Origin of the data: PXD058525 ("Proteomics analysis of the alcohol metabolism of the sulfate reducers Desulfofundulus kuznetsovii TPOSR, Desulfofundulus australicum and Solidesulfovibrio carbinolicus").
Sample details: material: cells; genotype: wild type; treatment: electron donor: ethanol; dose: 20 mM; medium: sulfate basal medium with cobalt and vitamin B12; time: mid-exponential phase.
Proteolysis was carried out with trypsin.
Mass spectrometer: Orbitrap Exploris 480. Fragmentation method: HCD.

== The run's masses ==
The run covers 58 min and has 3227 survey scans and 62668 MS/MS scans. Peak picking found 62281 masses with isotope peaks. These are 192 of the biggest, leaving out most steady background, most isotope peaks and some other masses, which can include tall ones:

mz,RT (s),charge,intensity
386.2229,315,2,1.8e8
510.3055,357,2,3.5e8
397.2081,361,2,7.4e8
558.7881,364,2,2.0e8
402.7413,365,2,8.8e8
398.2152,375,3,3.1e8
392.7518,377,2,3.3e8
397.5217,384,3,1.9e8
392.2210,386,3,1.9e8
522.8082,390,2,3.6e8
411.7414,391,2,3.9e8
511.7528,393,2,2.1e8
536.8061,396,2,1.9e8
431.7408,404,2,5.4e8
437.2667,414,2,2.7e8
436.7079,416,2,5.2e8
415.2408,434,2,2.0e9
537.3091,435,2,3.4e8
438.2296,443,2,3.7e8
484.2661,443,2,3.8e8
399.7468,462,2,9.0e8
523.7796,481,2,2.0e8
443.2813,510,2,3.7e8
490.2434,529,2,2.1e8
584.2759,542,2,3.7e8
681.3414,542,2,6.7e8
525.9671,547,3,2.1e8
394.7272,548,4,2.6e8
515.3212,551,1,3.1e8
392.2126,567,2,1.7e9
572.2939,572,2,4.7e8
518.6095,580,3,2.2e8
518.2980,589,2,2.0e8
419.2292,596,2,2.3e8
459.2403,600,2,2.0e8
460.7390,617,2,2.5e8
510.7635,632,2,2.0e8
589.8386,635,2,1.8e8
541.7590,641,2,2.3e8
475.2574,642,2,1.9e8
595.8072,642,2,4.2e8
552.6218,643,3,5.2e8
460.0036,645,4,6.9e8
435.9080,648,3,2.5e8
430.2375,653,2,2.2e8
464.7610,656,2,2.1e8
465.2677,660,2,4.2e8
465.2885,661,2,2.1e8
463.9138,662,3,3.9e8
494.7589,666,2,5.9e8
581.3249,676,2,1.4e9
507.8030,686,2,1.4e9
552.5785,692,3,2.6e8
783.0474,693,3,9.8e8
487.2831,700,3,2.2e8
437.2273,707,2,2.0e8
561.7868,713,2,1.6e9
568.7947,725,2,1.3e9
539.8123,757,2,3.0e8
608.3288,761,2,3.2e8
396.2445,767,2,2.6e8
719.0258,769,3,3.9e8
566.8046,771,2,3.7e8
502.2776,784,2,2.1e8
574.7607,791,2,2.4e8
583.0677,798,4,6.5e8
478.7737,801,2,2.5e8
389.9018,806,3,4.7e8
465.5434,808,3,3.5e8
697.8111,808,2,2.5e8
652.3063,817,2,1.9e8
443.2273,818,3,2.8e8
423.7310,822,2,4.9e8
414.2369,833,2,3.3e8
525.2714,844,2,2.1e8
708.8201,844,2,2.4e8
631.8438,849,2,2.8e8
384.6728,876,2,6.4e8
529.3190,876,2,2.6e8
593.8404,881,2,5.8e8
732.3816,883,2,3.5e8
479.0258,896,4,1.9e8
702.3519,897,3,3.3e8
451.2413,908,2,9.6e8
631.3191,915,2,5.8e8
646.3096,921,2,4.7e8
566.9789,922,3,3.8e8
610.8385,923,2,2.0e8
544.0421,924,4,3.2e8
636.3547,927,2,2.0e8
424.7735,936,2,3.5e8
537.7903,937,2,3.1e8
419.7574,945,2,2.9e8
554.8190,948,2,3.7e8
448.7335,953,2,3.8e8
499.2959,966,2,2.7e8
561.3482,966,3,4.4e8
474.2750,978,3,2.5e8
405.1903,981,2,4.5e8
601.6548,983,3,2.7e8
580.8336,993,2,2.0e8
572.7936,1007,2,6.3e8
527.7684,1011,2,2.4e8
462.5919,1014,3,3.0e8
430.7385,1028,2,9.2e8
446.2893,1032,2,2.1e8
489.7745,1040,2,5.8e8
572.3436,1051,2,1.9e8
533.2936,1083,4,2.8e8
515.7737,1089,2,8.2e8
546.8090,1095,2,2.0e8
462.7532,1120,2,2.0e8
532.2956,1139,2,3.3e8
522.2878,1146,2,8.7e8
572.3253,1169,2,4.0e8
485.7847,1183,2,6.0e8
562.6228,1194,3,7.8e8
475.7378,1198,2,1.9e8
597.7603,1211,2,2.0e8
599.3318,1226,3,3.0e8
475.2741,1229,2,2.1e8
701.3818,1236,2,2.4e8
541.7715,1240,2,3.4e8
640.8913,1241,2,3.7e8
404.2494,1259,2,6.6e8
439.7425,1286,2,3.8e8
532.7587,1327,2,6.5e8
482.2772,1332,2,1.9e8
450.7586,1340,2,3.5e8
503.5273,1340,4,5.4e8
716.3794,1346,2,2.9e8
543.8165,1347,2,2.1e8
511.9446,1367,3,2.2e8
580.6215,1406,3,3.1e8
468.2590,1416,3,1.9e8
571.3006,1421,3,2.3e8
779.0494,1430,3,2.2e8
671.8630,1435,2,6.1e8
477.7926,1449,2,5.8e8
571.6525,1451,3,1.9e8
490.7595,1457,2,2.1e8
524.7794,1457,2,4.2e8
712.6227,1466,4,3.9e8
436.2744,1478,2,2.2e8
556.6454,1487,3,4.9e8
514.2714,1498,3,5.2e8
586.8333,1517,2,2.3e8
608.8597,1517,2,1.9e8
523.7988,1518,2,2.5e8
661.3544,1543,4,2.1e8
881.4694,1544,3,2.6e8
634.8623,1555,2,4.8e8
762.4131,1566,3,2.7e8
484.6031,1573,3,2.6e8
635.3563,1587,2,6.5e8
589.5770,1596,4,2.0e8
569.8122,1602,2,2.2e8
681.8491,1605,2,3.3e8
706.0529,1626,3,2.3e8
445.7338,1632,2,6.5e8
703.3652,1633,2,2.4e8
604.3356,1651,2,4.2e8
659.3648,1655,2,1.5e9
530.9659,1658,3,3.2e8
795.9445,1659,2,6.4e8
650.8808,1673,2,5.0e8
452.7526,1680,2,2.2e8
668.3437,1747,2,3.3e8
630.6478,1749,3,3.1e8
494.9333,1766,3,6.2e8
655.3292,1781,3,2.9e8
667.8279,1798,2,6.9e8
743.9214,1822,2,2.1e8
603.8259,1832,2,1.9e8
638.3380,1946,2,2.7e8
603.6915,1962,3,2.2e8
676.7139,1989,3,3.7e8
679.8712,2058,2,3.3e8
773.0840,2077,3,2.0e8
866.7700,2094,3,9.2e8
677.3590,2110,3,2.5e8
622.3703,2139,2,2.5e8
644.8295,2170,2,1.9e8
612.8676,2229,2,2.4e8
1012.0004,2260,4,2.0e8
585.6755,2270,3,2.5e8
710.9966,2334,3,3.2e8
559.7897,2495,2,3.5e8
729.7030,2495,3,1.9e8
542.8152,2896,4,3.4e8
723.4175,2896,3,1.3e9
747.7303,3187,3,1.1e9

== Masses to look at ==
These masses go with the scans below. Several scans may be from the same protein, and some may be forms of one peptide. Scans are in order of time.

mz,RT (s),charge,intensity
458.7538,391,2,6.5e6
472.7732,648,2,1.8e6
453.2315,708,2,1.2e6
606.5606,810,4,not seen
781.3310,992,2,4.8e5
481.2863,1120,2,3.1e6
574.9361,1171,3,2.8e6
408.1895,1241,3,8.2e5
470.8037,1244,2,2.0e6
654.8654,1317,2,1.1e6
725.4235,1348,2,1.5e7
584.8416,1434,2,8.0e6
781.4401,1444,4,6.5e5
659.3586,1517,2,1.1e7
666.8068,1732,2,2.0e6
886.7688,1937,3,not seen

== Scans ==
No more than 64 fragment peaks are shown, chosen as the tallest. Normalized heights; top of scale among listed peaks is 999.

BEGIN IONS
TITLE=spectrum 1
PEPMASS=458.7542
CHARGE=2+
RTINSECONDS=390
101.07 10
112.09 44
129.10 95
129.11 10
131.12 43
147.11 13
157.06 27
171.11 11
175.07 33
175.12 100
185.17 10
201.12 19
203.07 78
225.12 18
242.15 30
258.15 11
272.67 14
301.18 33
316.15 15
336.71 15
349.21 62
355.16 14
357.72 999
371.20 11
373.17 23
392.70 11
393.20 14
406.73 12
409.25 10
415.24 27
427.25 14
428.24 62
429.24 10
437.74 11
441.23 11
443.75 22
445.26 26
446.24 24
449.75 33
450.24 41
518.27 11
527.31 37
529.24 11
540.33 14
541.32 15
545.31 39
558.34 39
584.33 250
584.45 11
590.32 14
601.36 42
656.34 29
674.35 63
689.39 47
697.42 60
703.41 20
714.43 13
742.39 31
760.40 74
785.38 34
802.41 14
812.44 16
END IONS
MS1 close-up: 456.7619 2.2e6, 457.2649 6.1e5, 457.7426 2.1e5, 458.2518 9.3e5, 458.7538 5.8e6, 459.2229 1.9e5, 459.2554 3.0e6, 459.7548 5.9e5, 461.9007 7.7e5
Peak labels:
* 175.12 = y_1 +R
* 272.67 = y_4^2 +VNR
* 601.36 = y_5 +G
* 301.18 = y_5^2
* 357.72 = y_6^2 +L
* 415.24 = y_7^2 +D
* 203.07 = b_2 +SD
* 316.15 = b_3 +L
* 373.17 = b_4 +G
* 742.39 = b_7 +VNR
* 428.24 = y_3-NH3
* 527.31 = y_4-NH3
* 584.33 = y_5-NH3
* 697.42 = y_6-NH3
* 349.21 = y_6-NH3^2
* 812.44 = y_7-NH3
* 406.73 = y_7-NH3^2
* 355.16 = b_4-H2O
* 175.07 = a_2
* 449.75 = precursor-H2O^2
* 450.24 = precursor-NH3^2
* 171.11 = LG internal
* 112.09 = imm. R-NH3
* 129.11 = imm. R
Top hit: SDLGVNRR 99%
Protein: DUF1499 domain-containing protein (C3Y92_16790, A0A4V0YR73, Solidesulfovibrio carbinolicus)

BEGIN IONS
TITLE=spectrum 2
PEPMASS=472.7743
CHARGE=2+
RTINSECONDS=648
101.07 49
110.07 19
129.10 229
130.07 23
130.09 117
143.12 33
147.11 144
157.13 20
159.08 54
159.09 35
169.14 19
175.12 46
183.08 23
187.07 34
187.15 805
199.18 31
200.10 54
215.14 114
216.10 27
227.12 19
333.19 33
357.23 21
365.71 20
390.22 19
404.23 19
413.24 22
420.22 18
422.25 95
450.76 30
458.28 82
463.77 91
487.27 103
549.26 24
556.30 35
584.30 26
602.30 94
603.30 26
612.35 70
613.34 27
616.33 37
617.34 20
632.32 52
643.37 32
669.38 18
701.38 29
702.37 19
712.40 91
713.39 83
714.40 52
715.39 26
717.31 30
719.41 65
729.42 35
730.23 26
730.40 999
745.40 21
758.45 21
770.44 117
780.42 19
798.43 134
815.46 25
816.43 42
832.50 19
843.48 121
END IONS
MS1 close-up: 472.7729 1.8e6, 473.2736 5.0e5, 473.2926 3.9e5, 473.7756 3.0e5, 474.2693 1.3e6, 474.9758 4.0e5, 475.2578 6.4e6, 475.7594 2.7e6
Peak labels:
* 147.11 = y_1 +K
* 333.19 = y_2 +W
* 390.22 = y_3 +G
* 487.27 = y_4 +P
* 643.37 = y_5 +R
* 730.40 = y_6 +S
* 365.71 = y_6^2
* 843.48 = y_7 +L
* 422.25 = y_7^2
* 215.14 = b_2 +TL
* 458.28 = b_4 +SR
* 612.35 = b_6 +PG
* 798.43 = b_7 +W
* 129.10 = y_1-H2O
* 130.09 = y_1-NH3
* 712.40 = y_6-H2O
* 713.39 = y_6-NH3
* 413.24 = y_7-H2O^2
* 780.42 = b_7-H2O
* 187.15 = a_2
* 770.44 = a_7
* 463.77 = precursor-H2O^2
* 159.09 = imm. W
Top hit: TLSRPGWK 99%
Protein: DNA topoisomerase 1 (topA, A0A4P6HG77, Solidesulfovibrio carbinolicus)

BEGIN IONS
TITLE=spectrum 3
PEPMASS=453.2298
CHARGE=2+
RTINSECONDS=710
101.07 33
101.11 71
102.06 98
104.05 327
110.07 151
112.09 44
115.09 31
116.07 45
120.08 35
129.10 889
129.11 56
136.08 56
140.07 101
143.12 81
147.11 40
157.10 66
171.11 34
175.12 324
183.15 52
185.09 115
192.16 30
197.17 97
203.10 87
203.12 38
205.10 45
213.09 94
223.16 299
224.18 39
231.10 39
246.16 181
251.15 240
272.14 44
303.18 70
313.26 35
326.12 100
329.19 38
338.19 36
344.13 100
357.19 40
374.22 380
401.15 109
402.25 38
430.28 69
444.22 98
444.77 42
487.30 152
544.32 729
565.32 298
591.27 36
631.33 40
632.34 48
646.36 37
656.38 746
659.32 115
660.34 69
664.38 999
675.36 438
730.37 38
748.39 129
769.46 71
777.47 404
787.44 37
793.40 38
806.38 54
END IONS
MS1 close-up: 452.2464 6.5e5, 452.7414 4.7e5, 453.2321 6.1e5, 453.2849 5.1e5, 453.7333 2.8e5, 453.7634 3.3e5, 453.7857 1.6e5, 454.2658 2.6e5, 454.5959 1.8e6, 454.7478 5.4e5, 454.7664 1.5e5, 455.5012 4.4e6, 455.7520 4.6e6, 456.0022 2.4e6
Peak labels:
* 175.12 = y_1 +R
* 303.18 = y_2 +Q
* 374.22 = y_3 +A
* 487.30 = y_4 +L
* 544.32 = y_5 +G
* 675.36 = y_6 +M
* 338.19 = y_6^2
* 231.10 = b_2 +ET
* 357.19 = y_3-NH3
* 213.09 = b_2-H2O
* 344.13 = b_3-H2O
* 401.15 = b_4-H2O
* 102.06 = a_1
* 203.10 = a_2
* 444.22 = precursor-H2O^2
* 101.07 = imm. Q
* 104.05 = imm. M
* 112.09 = imm. R-NH3
* 129.11 = imm. R
Top hit: ETMGLAQR 90%
Protein: DNA topoisomerase 1 (topA, A0A4P6HG77, Solidesulfovibrio carbinolicus)

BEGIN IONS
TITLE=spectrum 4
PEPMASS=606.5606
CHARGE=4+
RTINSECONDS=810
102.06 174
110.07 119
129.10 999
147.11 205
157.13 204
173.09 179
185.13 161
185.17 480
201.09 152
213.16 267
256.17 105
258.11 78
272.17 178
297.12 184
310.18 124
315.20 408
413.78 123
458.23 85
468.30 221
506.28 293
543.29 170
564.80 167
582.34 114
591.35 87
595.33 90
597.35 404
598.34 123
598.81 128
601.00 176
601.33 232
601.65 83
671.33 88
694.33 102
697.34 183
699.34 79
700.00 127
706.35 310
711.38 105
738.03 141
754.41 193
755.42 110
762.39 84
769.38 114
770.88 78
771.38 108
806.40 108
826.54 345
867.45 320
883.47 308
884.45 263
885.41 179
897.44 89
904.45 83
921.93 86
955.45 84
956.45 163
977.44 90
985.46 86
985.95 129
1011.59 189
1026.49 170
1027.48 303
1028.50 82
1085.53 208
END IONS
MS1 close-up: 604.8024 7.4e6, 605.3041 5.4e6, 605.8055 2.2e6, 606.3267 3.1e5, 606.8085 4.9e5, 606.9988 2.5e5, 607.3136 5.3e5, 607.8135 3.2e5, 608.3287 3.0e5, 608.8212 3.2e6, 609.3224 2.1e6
Peak labels:
* 272.17 = y_2 +PR
* 468.30 = y_4 +PV
* 582.34 = y_5 +N
* 711.38 = y_6 +E
* 706.35 = y_12^2
* 770.88 = y_13^2 +E
* 985.46 = y_17^2
* 700.00 = y_18^3 +K
* 213.16 = b_2 +IV
* 697.34 = y_12-H2O^2
* 185.17 = a_2
* 102.06 = imm. E
* 771.38 = y_13^2 M+1
* 985.95 = y_17^2 M+1
Top hit: IVIKQDDAEGEEQEKENPVPR 90%
Protein: DNA topoisomerase 1 (topA, A0A4P6HG77, Solidesulfovibrio carbinolicus)
Probably mixed in: AEKEYYLPAK, 2+, precursor 606.33. Ions: y_1 147.11, b_2 201.09, y_3 315.20, b_4 458.23, y_5 591.35, y_7 883.47, b_7 897.44

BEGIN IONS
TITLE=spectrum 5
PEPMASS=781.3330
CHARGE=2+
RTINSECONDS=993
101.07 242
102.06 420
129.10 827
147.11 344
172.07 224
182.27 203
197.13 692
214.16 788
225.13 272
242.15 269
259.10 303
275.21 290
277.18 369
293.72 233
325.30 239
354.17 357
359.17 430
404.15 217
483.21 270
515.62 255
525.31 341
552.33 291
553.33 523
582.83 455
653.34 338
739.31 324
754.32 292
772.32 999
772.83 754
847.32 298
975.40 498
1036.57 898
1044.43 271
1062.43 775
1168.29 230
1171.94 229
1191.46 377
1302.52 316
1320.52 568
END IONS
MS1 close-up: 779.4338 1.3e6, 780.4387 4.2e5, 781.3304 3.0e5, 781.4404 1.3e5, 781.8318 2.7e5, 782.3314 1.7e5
Peak labels: none made
Top hit: unidentified

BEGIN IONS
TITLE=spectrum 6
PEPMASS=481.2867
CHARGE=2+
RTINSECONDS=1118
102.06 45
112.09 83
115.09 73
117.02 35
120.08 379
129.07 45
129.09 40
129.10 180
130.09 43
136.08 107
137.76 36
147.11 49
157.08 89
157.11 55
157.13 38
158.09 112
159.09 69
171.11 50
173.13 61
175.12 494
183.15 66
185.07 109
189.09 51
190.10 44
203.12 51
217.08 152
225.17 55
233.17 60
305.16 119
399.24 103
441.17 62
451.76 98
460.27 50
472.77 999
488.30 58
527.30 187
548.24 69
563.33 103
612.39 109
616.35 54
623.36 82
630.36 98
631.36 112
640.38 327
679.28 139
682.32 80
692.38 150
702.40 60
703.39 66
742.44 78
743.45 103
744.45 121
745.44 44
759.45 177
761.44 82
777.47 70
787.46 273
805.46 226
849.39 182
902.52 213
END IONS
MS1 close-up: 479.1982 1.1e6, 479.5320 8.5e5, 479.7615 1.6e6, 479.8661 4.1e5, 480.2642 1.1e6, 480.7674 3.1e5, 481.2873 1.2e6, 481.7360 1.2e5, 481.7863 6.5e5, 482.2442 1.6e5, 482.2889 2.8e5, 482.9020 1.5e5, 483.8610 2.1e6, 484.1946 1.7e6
Peak labels:
* 175.12 = y_1 +R
* 563.33 = y_4 +QLF
* 692.38 = y_5 +E
* 805.46 = y_6 +L
* 399.24 = b_3 +RLE
* 527.30 = b_4 +Q
* 640.38 = b_5 +L
* 787.46 = b_6 +F
* 157.11 = y_1-H2O
* 158.09 = y_1-NH3
* 305.16 = y_2-NH3
* 623.36 = b_5-NH3
* 612.39 = a_5
* 472.77 = precursor-NH3^2
* 102.06 = imm. E
* 112.09 = imm. R-NH3
* 120.08 = imm. F
Top hit: RLEQLFR 95%
Protein: DUF1499 domain-containing protein (C3Y92_16790, A0A4V0YR73, Solidesulfovibrio carbinolicus)

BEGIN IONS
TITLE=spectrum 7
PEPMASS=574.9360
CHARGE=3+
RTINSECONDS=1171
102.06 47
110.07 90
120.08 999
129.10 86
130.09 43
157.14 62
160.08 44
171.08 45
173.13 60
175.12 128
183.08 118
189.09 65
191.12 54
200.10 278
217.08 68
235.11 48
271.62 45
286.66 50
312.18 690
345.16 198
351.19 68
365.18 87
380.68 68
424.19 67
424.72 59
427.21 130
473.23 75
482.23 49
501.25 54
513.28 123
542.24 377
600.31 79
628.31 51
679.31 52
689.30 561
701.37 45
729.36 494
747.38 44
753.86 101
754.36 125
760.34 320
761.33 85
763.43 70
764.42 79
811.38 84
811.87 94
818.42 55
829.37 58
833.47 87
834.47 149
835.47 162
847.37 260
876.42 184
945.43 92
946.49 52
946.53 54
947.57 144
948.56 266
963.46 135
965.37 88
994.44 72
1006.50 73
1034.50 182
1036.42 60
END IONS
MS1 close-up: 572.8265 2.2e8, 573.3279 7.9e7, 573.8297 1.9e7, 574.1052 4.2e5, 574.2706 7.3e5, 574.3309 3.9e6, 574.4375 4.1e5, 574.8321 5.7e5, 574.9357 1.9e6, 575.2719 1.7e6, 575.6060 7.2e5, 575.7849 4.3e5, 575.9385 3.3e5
Peak labels:
* 175.12 = y_1 +R
* 312.18 = y_2 +H
* 427.21 = y_3 +D
* 542.24 = y_4 +D
* 271.62 = y_4^2
* 689.30 = y_5 +F
* 345.16 = y_5^2
* 760.34 = y_6 +A
* 380.68 = y_6^2
* 847.37 = y_7 +S
* 424.19 = y_7^2
* 994.44 = y_8 +F
* 753.86 = y_12^2
* 811.38 = y_13^2 +D
* 217.08 = b_2 +TD
* 501.25 = b_4 +QR
* 600.31 = b_5 +V
* 729.36 = b_6 +E
* 365.18 = b_6^2
* 876.42 = b_7 +F
* 963.46 = b_8 +S
* 482.23 = b_8^2
* 1034.50 = b_9 +A
* 829.37 = y_7-H2O
* 473.23 = b_8-H2O^2
* 189.09 = a_2
* 1006.50 = a_9
* 235.11 = FS internal
* 513.28 = QRVE internal
* 102.06 = imm. E
* 110.07 = imm. H
* 120.08 = imm. F
* 754.36 = y_12^2 M+1
Top hit: TDQRVEFSAFDDHR 99%
Protein: 3-phosphoshikimate 1-carboxyvinyltransferase (aroA, A0A4P6HQC4, Solidesulfovibrio carbinolicus)

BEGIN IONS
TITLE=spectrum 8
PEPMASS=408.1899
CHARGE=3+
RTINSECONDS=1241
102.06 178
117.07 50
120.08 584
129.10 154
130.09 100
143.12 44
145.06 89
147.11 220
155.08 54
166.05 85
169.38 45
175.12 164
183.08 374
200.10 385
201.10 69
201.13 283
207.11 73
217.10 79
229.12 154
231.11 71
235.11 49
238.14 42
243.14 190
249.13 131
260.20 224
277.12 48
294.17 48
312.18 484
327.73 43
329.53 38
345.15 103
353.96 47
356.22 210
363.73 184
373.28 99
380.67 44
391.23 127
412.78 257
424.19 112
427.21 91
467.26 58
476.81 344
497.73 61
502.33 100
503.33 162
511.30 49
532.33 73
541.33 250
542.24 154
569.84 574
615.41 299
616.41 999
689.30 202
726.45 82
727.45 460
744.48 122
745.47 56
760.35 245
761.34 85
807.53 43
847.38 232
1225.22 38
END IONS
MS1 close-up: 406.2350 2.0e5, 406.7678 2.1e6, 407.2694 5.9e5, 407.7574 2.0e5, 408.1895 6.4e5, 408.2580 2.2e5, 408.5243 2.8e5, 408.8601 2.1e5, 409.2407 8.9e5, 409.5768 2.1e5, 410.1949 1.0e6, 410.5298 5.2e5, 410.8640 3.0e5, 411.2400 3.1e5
Compared with scan 7, the neutral mass is about 500.24 Da lighter. Recurring here: scan 7's y_3, y_4, y_5, y_5^2, y_6, y_6^2, y_7 and y_7^2. Moved by the same mass: scan 7's b_6 to 229.12 (b_2 here).
Peak labels:
* 175.12 = y_1 +R
* 312.18 = y_2 +H
* 427.21 = y_3 +D
* 542.24 = y_4 +D
* 689.30 = y_5 +F
* 345.15 = y_5^2
* 760.35 = y_6 +A
* 380.67 = y_6^2
* 847.38 = y_7 +S
* 424.19 = y_7^2
* 497.73 = y_8^2 +F
* 229.12 = b_2 +VE
* 294.17 = y_2-H2O
* 201.13 = a_2
* 102.06 = imm. E
* 120.08 = imm. F
Top hit: VEFSAFDDHR 99%
Protein: 3-phosphoshikimate 1-carboxyvinyltransferase (aroA, A0A4P6HQC4, Solidesulfovibrio carbinolicus)

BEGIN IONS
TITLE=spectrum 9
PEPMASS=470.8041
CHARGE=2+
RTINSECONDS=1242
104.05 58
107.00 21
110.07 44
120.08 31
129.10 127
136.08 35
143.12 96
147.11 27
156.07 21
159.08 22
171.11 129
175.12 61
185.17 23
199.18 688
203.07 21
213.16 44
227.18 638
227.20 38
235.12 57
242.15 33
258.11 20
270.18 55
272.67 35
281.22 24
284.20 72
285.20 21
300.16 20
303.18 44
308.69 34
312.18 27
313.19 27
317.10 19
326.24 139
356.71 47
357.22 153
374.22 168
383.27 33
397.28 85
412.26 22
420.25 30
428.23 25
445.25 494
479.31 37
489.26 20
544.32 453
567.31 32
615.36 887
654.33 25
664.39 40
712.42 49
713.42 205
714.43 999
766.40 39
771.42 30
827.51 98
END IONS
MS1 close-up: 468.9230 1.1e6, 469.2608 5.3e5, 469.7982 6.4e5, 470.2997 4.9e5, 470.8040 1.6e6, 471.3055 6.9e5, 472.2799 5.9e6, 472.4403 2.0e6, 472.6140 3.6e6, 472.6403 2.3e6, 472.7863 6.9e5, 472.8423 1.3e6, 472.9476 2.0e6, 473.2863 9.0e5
Peak labels:
* 175.12 = y_1 +R
* 303.18 = y_3 +AG
* 374.22 = y_4 +A
* 445.25 = y_5 +A
* 544.32 = y_6 +V
* 272.67 = y_6^2
* 615.36 = y_7 +A
* 714.43 = y_8 +V
* 827.51 = y_9 +L
* 227.18 = b_2 +LL
* 326.24 = b_3 +V
* 397.28 = b_4 +A
* 428.23 = y_5-NH3
* 199.18 = a_2
* 143.12 = VA-CO internal
* 171.11 = VA internal
* 185.17 = LV-CO internal
* 213.16 = LV internal
* 242.15 = AVA internal
* 270.18 = VAV internal
* 284.20 = LVA internal
* 313.19 = AVAA internal
* 383.27 = LVAV internal
Top hit: LLVAVAAAGR 99%
Protein: 3-phosphoshikimate 1-carboxyvinyltransferase (aroA, A0A4P6HQC4, Solidesulfovibrio carbinolicus)

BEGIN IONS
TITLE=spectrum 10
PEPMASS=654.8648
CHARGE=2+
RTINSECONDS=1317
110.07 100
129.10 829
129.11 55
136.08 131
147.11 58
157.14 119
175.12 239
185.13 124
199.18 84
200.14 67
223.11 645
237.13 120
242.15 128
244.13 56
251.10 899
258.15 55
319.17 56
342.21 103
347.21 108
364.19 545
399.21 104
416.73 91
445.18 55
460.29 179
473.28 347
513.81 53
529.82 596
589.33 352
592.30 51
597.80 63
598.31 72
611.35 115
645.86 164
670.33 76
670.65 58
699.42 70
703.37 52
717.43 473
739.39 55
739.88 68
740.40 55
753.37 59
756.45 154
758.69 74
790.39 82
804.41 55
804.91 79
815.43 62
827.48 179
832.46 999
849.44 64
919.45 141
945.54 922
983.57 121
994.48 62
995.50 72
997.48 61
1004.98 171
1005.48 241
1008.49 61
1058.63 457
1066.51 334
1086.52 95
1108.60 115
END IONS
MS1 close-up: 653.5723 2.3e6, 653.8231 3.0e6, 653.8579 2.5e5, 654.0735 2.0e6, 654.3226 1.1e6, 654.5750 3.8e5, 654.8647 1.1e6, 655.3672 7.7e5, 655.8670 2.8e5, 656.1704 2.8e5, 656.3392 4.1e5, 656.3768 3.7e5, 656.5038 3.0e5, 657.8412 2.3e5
Peak labels:
* 175.12 = y_1 +R
* 347.21 = y_3 +AT
* 460.29 = y_4 +L
* 589.33 = y_5 +E
* 717.43 = y_6 +K
* 832.46 = y_7 +D
* 416.73 = y_7^2
* 945.54 = y_8 +L
* 473.28 = y_8^2
* 1058.63 = y_9 +L
* 529.82 = y_9^2
* 611.35 = y_10^2 +Y
* 251.10 = b_2 +SY
* 364.19 = b_3 +L
* 592.30 = b_5 +LD
* 849.44 = b_7 +KE
* 699.42 = y_6-H2O
* 815.43 = y_7-NH3
* 703.37 = b_6-NH3
* 223.11 = a_2
* 645.86 = precursor-H2O^2
* 157.14 = LA-CO internal
* 185.13 = LA internal
* 258.15 = KE internal
* 342.21 = LLD internal
* 129.11 = imm. R
* 136.08 = imm. Y
Top hit: SYLLDKELATR 99%
Protein: DNA topoisomerase 1 (topA, A0A4P6HG77, Solidesulfovibrio carbinolicus)

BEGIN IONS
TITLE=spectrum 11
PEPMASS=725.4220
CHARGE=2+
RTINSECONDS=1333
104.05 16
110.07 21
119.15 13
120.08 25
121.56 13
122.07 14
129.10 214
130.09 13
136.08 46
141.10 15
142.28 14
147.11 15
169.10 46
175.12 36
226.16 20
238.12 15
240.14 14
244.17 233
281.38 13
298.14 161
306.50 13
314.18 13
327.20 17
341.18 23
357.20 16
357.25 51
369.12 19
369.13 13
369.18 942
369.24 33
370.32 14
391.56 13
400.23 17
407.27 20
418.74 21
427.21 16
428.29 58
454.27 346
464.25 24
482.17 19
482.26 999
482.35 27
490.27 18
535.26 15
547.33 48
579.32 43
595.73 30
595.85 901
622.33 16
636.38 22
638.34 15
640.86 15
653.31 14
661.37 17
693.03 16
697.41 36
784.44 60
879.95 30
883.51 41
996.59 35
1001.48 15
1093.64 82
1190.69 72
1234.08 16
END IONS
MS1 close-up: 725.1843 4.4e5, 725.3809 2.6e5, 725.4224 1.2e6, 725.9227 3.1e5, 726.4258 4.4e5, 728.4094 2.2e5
Peak labels:
* 175.12 = y_1 +R
* 697.41 = y_7
* 784.44 = y_8 +S
* 883.51 = y_9 +V
* 996.59 = y_10 +L
* 1093.64 = y_11 +P
* 547.33 = y_11^2
* 1190.69 = y_12 +P
* 595.85 = y_12^2
* 661.37 = y_13^2 +M
* 407.27 = PPLV internal
* 104.05 = imm. M
Top hit: KMPPLVSPTGGPLR 99%
Protein: DUF1499 domain-containing protein (C3Y92_16790, A0A4V0YR73, Solidesulfovibrio carbinolicus)

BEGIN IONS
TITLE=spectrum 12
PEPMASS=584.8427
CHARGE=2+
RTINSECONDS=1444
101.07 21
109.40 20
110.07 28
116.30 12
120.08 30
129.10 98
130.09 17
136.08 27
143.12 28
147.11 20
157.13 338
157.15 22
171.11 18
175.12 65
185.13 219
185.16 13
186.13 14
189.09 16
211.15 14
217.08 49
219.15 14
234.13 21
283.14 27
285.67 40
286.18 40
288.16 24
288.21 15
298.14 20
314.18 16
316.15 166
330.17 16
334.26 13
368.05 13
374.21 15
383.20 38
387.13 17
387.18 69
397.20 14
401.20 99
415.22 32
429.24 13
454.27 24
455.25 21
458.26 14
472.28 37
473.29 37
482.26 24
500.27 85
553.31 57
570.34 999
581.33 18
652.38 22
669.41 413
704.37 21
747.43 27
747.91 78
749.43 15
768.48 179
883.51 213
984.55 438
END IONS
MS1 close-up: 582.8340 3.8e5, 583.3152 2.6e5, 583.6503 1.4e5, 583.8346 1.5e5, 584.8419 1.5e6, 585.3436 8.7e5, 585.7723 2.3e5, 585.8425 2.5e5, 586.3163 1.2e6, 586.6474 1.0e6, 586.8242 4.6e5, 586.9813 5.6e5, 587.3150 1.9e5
Peak labels:
* 175.12 = y_1 +R
* 288.21 = y_2 +I
* 473.29 = y_4 +GQ
* 570.34 = y_5 +P
* 285.67 = y_5^2
* 669.41 = y_6 +V
* 768.48 = y_7 +V
* 883.51 = y_8 +D
* 984.55 = y_9 +T
* 185.13 = b_2 +AI
* 286.18 = b_3 +T
* 401.20 = b_4 +D
* 500.27 = b_5 +V
* 553.31 = y_5-NH3
* 652.38 = y_6-NH3
* 383.20 = b_4-H2O
* 482.26 = b_5-H2O
* 581.33 = b_6-H2O
* 157.13 = a_2
* 472.28 = a_5
* 189.09 = TD-CO internal
* 217.08 = TD internal
* 283.14 = PGQ internal
* 298.14 = TDV-H2O internal
* 316.15 = TDV internal
* 415.22 = TDVV internal
* 429.24 = ITDV internal
* 101.07 = imm. Q
* 186.13 = b_2 M+1
Top hit: AITDVVPGQIR 99%
Protein: 3-phosphoshikimate 1-carboxyvinyltransferase (aroA, A0A4P6HQC4, Solidesulfovibrio carbinolicus)

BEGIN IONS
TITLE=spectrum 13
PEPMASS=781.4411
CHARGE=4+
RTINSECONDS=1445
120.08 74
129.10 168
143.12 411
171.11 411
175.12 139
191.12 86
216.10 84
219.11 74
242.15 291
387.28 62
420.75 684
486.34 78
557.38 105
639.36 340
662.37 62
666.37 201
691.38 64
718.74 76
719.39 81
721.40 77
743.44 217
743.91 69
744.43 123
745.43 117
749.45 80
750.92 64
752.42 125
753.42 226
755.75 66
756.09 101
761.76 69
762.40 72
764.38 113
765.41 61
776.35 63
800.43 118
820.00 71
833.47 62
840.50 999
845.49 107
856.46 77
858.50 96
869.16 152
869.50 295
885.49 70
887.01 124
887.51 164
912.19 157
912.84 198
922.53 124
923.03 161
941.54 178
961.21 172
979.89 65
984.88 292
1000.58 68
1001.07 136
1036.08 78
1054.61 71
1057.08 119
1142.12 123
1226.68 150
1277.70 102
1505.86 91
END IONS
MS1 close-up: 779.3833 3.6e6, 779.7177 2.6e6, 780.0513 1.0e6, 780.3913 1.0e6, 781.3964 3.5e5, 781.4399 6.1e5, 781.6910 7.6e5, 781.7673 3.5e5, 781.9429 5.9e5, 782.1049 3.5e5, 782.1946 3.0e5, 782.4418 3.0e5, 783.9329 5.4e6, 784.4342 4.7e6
Peak labels: none made
Top hit: no reliable match

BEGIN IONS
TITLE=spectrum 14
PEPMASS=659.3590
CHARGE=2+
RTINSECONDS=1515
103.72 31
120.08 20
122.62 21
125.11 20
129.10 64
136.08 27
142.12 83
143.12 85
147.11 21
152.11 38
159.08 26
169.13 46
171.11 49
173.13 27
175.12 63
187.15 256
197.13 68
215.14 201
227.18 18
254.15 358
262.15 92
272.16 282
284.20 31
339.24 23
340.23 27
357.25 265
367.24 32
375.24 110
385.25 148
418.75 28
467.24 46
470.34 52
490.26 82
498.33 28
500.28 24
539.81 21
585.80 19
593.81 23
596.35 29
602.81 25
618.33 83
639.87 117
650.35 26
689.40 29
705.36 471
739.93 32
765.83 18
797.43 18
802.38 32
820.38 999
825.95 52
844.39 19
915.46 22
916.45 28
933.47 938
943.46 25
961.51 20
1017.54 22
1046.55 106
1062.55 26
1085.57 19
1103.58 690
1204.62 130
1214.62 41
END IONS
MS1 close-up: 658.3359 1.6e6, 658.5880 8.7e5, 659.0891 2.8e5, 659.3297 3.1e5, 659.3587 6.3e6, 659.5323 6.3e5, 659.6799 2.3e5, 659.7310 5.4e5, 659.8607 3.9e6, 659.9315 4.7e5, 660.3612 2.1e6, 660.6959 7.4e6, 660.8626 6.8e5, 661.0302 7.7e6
Peak labels:
* 175.12 = y_1 +R
* 262.15 = y_2 +S
* 375.24 = y_3 +I
* 490.26 = y_4 +D
* 618.33 = y_5 +Q
* 705.36 = y_6 +S
* 820.38 = y_7 +D
* 933.47 = y_8 +L
* 467.24 = y_8^2
* 1046.55 = y_9 +L
* 1103.58 = y_10 +G
* 1204.62 = y_11 +T
* 602.81 = y_11^2
* 215.14 = b_2 +LT
* 272.16 = b_3 +G
* 385.25 = b_4 +L
* 498.33 = b_5 +L
* 802.38 = y_7-H2O
* 915.46 = y_8-H2O
* 1085.57 = y_10-H2O
* 593.81 = y_11-H2O^2
* 197.13 = b_2-H2O
* 254.15 = b_3-H2O
* 367.24 = b_4-H2O
* 187.15 = a_2
* 357.25 = a_4
* 470.34 = a_5
* 650.35 = precursor-H2O^2
* 143.12 = GL-CO internal
* 159.08 = TG internal
* 171.11 = GL internal
* 227.18 = LL internal
* 284.20 = GLL internal
Top hit: LTGLLDSQDISR 99%
Protein: 3-phosphoshikimate 1-carboxyvinyltransferase (aroA, A0A4P6HQC4, Solidesulfovibrio carbinolicus)

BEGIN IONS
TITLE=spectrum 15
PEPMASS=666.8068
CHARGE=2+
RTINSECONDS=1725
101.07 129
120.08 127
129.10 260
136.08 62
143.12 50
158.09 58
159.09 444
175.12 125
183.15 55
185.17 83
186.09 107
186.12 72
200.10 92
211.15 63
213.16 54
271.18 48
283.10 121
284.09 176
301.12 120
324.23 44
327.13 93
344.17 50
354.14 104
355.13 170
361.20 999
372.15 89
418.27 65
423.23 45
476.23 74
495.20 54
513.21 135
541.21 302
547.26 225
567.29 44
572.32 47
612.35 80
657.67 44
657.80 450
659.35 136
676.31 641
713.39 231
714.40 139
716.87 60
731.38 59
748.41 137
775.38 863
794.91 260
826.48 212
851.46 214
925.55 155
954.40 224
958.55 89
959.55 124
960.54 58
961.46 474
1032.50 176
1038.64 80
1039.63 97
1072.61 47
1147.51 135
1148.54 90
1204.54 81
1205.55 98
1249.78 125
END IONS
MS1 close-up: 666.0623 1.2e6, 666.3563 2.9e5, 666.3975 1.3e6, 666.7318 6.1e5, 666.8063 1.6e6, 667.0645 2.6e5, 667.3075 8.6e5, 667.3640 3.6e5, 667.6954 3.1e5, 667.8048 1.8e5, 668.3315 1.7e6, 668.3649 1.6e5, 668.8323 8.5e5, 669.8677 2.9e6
Peak labels:
* 175.12 = y_1 +R
* 361.20 = y_2 +W
* 476.23 = y_3 +D
* 547.26 = y_4 +A
* 676.31 = y_5 +E
* 775.38 = y_6 +V
* 961.46 = y_7 +W
* 1032.50 = y_8 +A
* 1204.54 = y_10 +GD
* 186.09 = b_2 +QG
* 301.12 = b_3 +D
* 372.15 = b_4 +A
* 344.17 = y_2-NH3
* 283.10 = b_3-H2O
* 284.09 = b_3-NH3
* 354.14 = b_4-H2O
* 355.13 = b_4-NH3
* 541.21 = b_5-NH3
* 954.40 = b_9-H2O
* 101.07 = a_1
* 158.09 = a_2
* 657.80 = precursor-H2O^2
* 159.09 = imm. W
* 1205.55 = y_10 M+1
Top hit: QGDAWVEADWR 99%
Protein: 3-phosphoshikimate 1-carboxyvinyltransferase (aroA, A0A4P6HQC4, Solidesulfovibrio carbinolicus)
Probably mixed in: GKTYANIPIIVITGHTGLK, 3+, precursor 666.06. Ions: b_2 186.12, y_4 418.27, y_6 612.35, y_8 826.48, y_9 925.55, b_9 958.55, y_10 1038.64

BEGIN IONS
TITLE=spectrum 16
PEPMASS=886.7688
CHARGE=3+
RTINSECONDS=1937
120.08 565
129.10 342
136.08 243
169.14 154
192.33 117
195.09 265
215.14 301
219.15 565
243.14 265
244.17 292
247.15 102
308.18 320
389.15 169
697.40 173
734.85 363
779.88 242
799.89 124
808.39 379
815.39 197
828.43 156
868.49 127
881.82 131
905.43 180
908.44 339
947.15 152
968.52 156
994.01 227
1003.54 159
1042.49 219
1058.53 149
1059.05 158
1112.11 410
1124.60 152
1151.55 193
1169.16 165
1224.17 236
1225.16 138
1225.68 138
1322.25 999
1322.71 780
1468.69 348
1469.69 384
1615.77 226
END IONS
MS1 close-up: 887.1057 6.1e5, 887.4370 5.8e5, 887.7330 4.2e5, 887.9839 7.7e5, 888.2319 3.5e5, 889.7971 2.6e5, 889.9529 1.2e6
Peak labels:
* 905.43 = y_8
* 1042.49 = y_9 +H
* 1468.69 = y_13
* 734.85 = y_13^2
* 1615.77 = y_14 +F
* 808.39 = y_14^2
* 908.44 = y_16^2 +TV
* 243.14 = b_2 +IE
* 215.14 = a_2
* 308.18 = LHG internal
* 120.08 = imm. F
* 1469.69 = y_13 M+1
Top hit: IEETAEGLTVFPSELHGQELDMGR 90%
Protein: 3-phosphoshikimate 1-carboxyvinyltransferase (aroA, A0A4P6HQC4, Solidesulfovibrio carbinolicus)

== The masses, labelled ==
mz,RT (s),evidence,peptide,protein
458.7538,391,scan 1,SDLGVNRR,DUF1499 domain-containing protein (A0A4V0YR73)
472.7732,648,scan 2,TLSRPGWK,topA
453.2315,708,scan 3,ETMGLAQR,topA
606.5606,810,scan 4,IVIKQDDAEGEEQEKENPVPR,topA
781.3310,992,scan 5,unknown,-
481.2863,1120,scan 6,RLEQLFR,DUF1499 domain-containing protein (A0A4V0YR73)
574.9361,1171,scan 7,TDQRVEFSAFDDHR,aroA
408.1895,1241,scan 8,VEFSAFDDHR,aroA
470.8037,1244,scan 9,LLVAVAAAGR,aroA
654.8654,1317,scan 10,SYLLDKELATR,topA
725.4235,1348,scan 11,KMPPLVSPTGGPLR,DUF1499 domain-containing protein (A0A4V0YR73)
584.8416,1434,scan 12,AITDVVPGQIR,aroA
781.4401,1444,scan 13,unknown,-
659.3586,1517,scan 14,LTGLLDSQDISR,aroA
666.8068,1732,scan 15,QGDAWVEADWR,aroA
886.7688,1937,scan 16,IEETAEGLTVFPSELHGQELDMGR,aroA

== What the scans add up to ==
- Scans 1, 6 and 11: 3 peptides of DUF1499 domain-containing protein (C3Y92_16790, A0A4V0YR73, Solidesulfovibrio carbinolicus). These scans cover residues 43-56 and 148-162 of its 166 residues.
- Scans 2, 3, 4 and 10: 4 peptides of DNA topoisomerase 1 (topA, A0A4P6HG77, Solidesulfovibrio carbinolicus). These scans cover residues 217-227, 272-279 and 397-425 of its 669 residues.
- Scans 7, 8, 9, 12, 14, 15 and 16: 7 peptides of 3-phosphoshikimate 1-carboxyvinyltransferase (aroA, A0A4P6HQC4, Solidesulfovibrio carbinolicus). These scans cover residues 29-40, 93-102, 215-236, 299-322 and 387-400 of its 445 residues.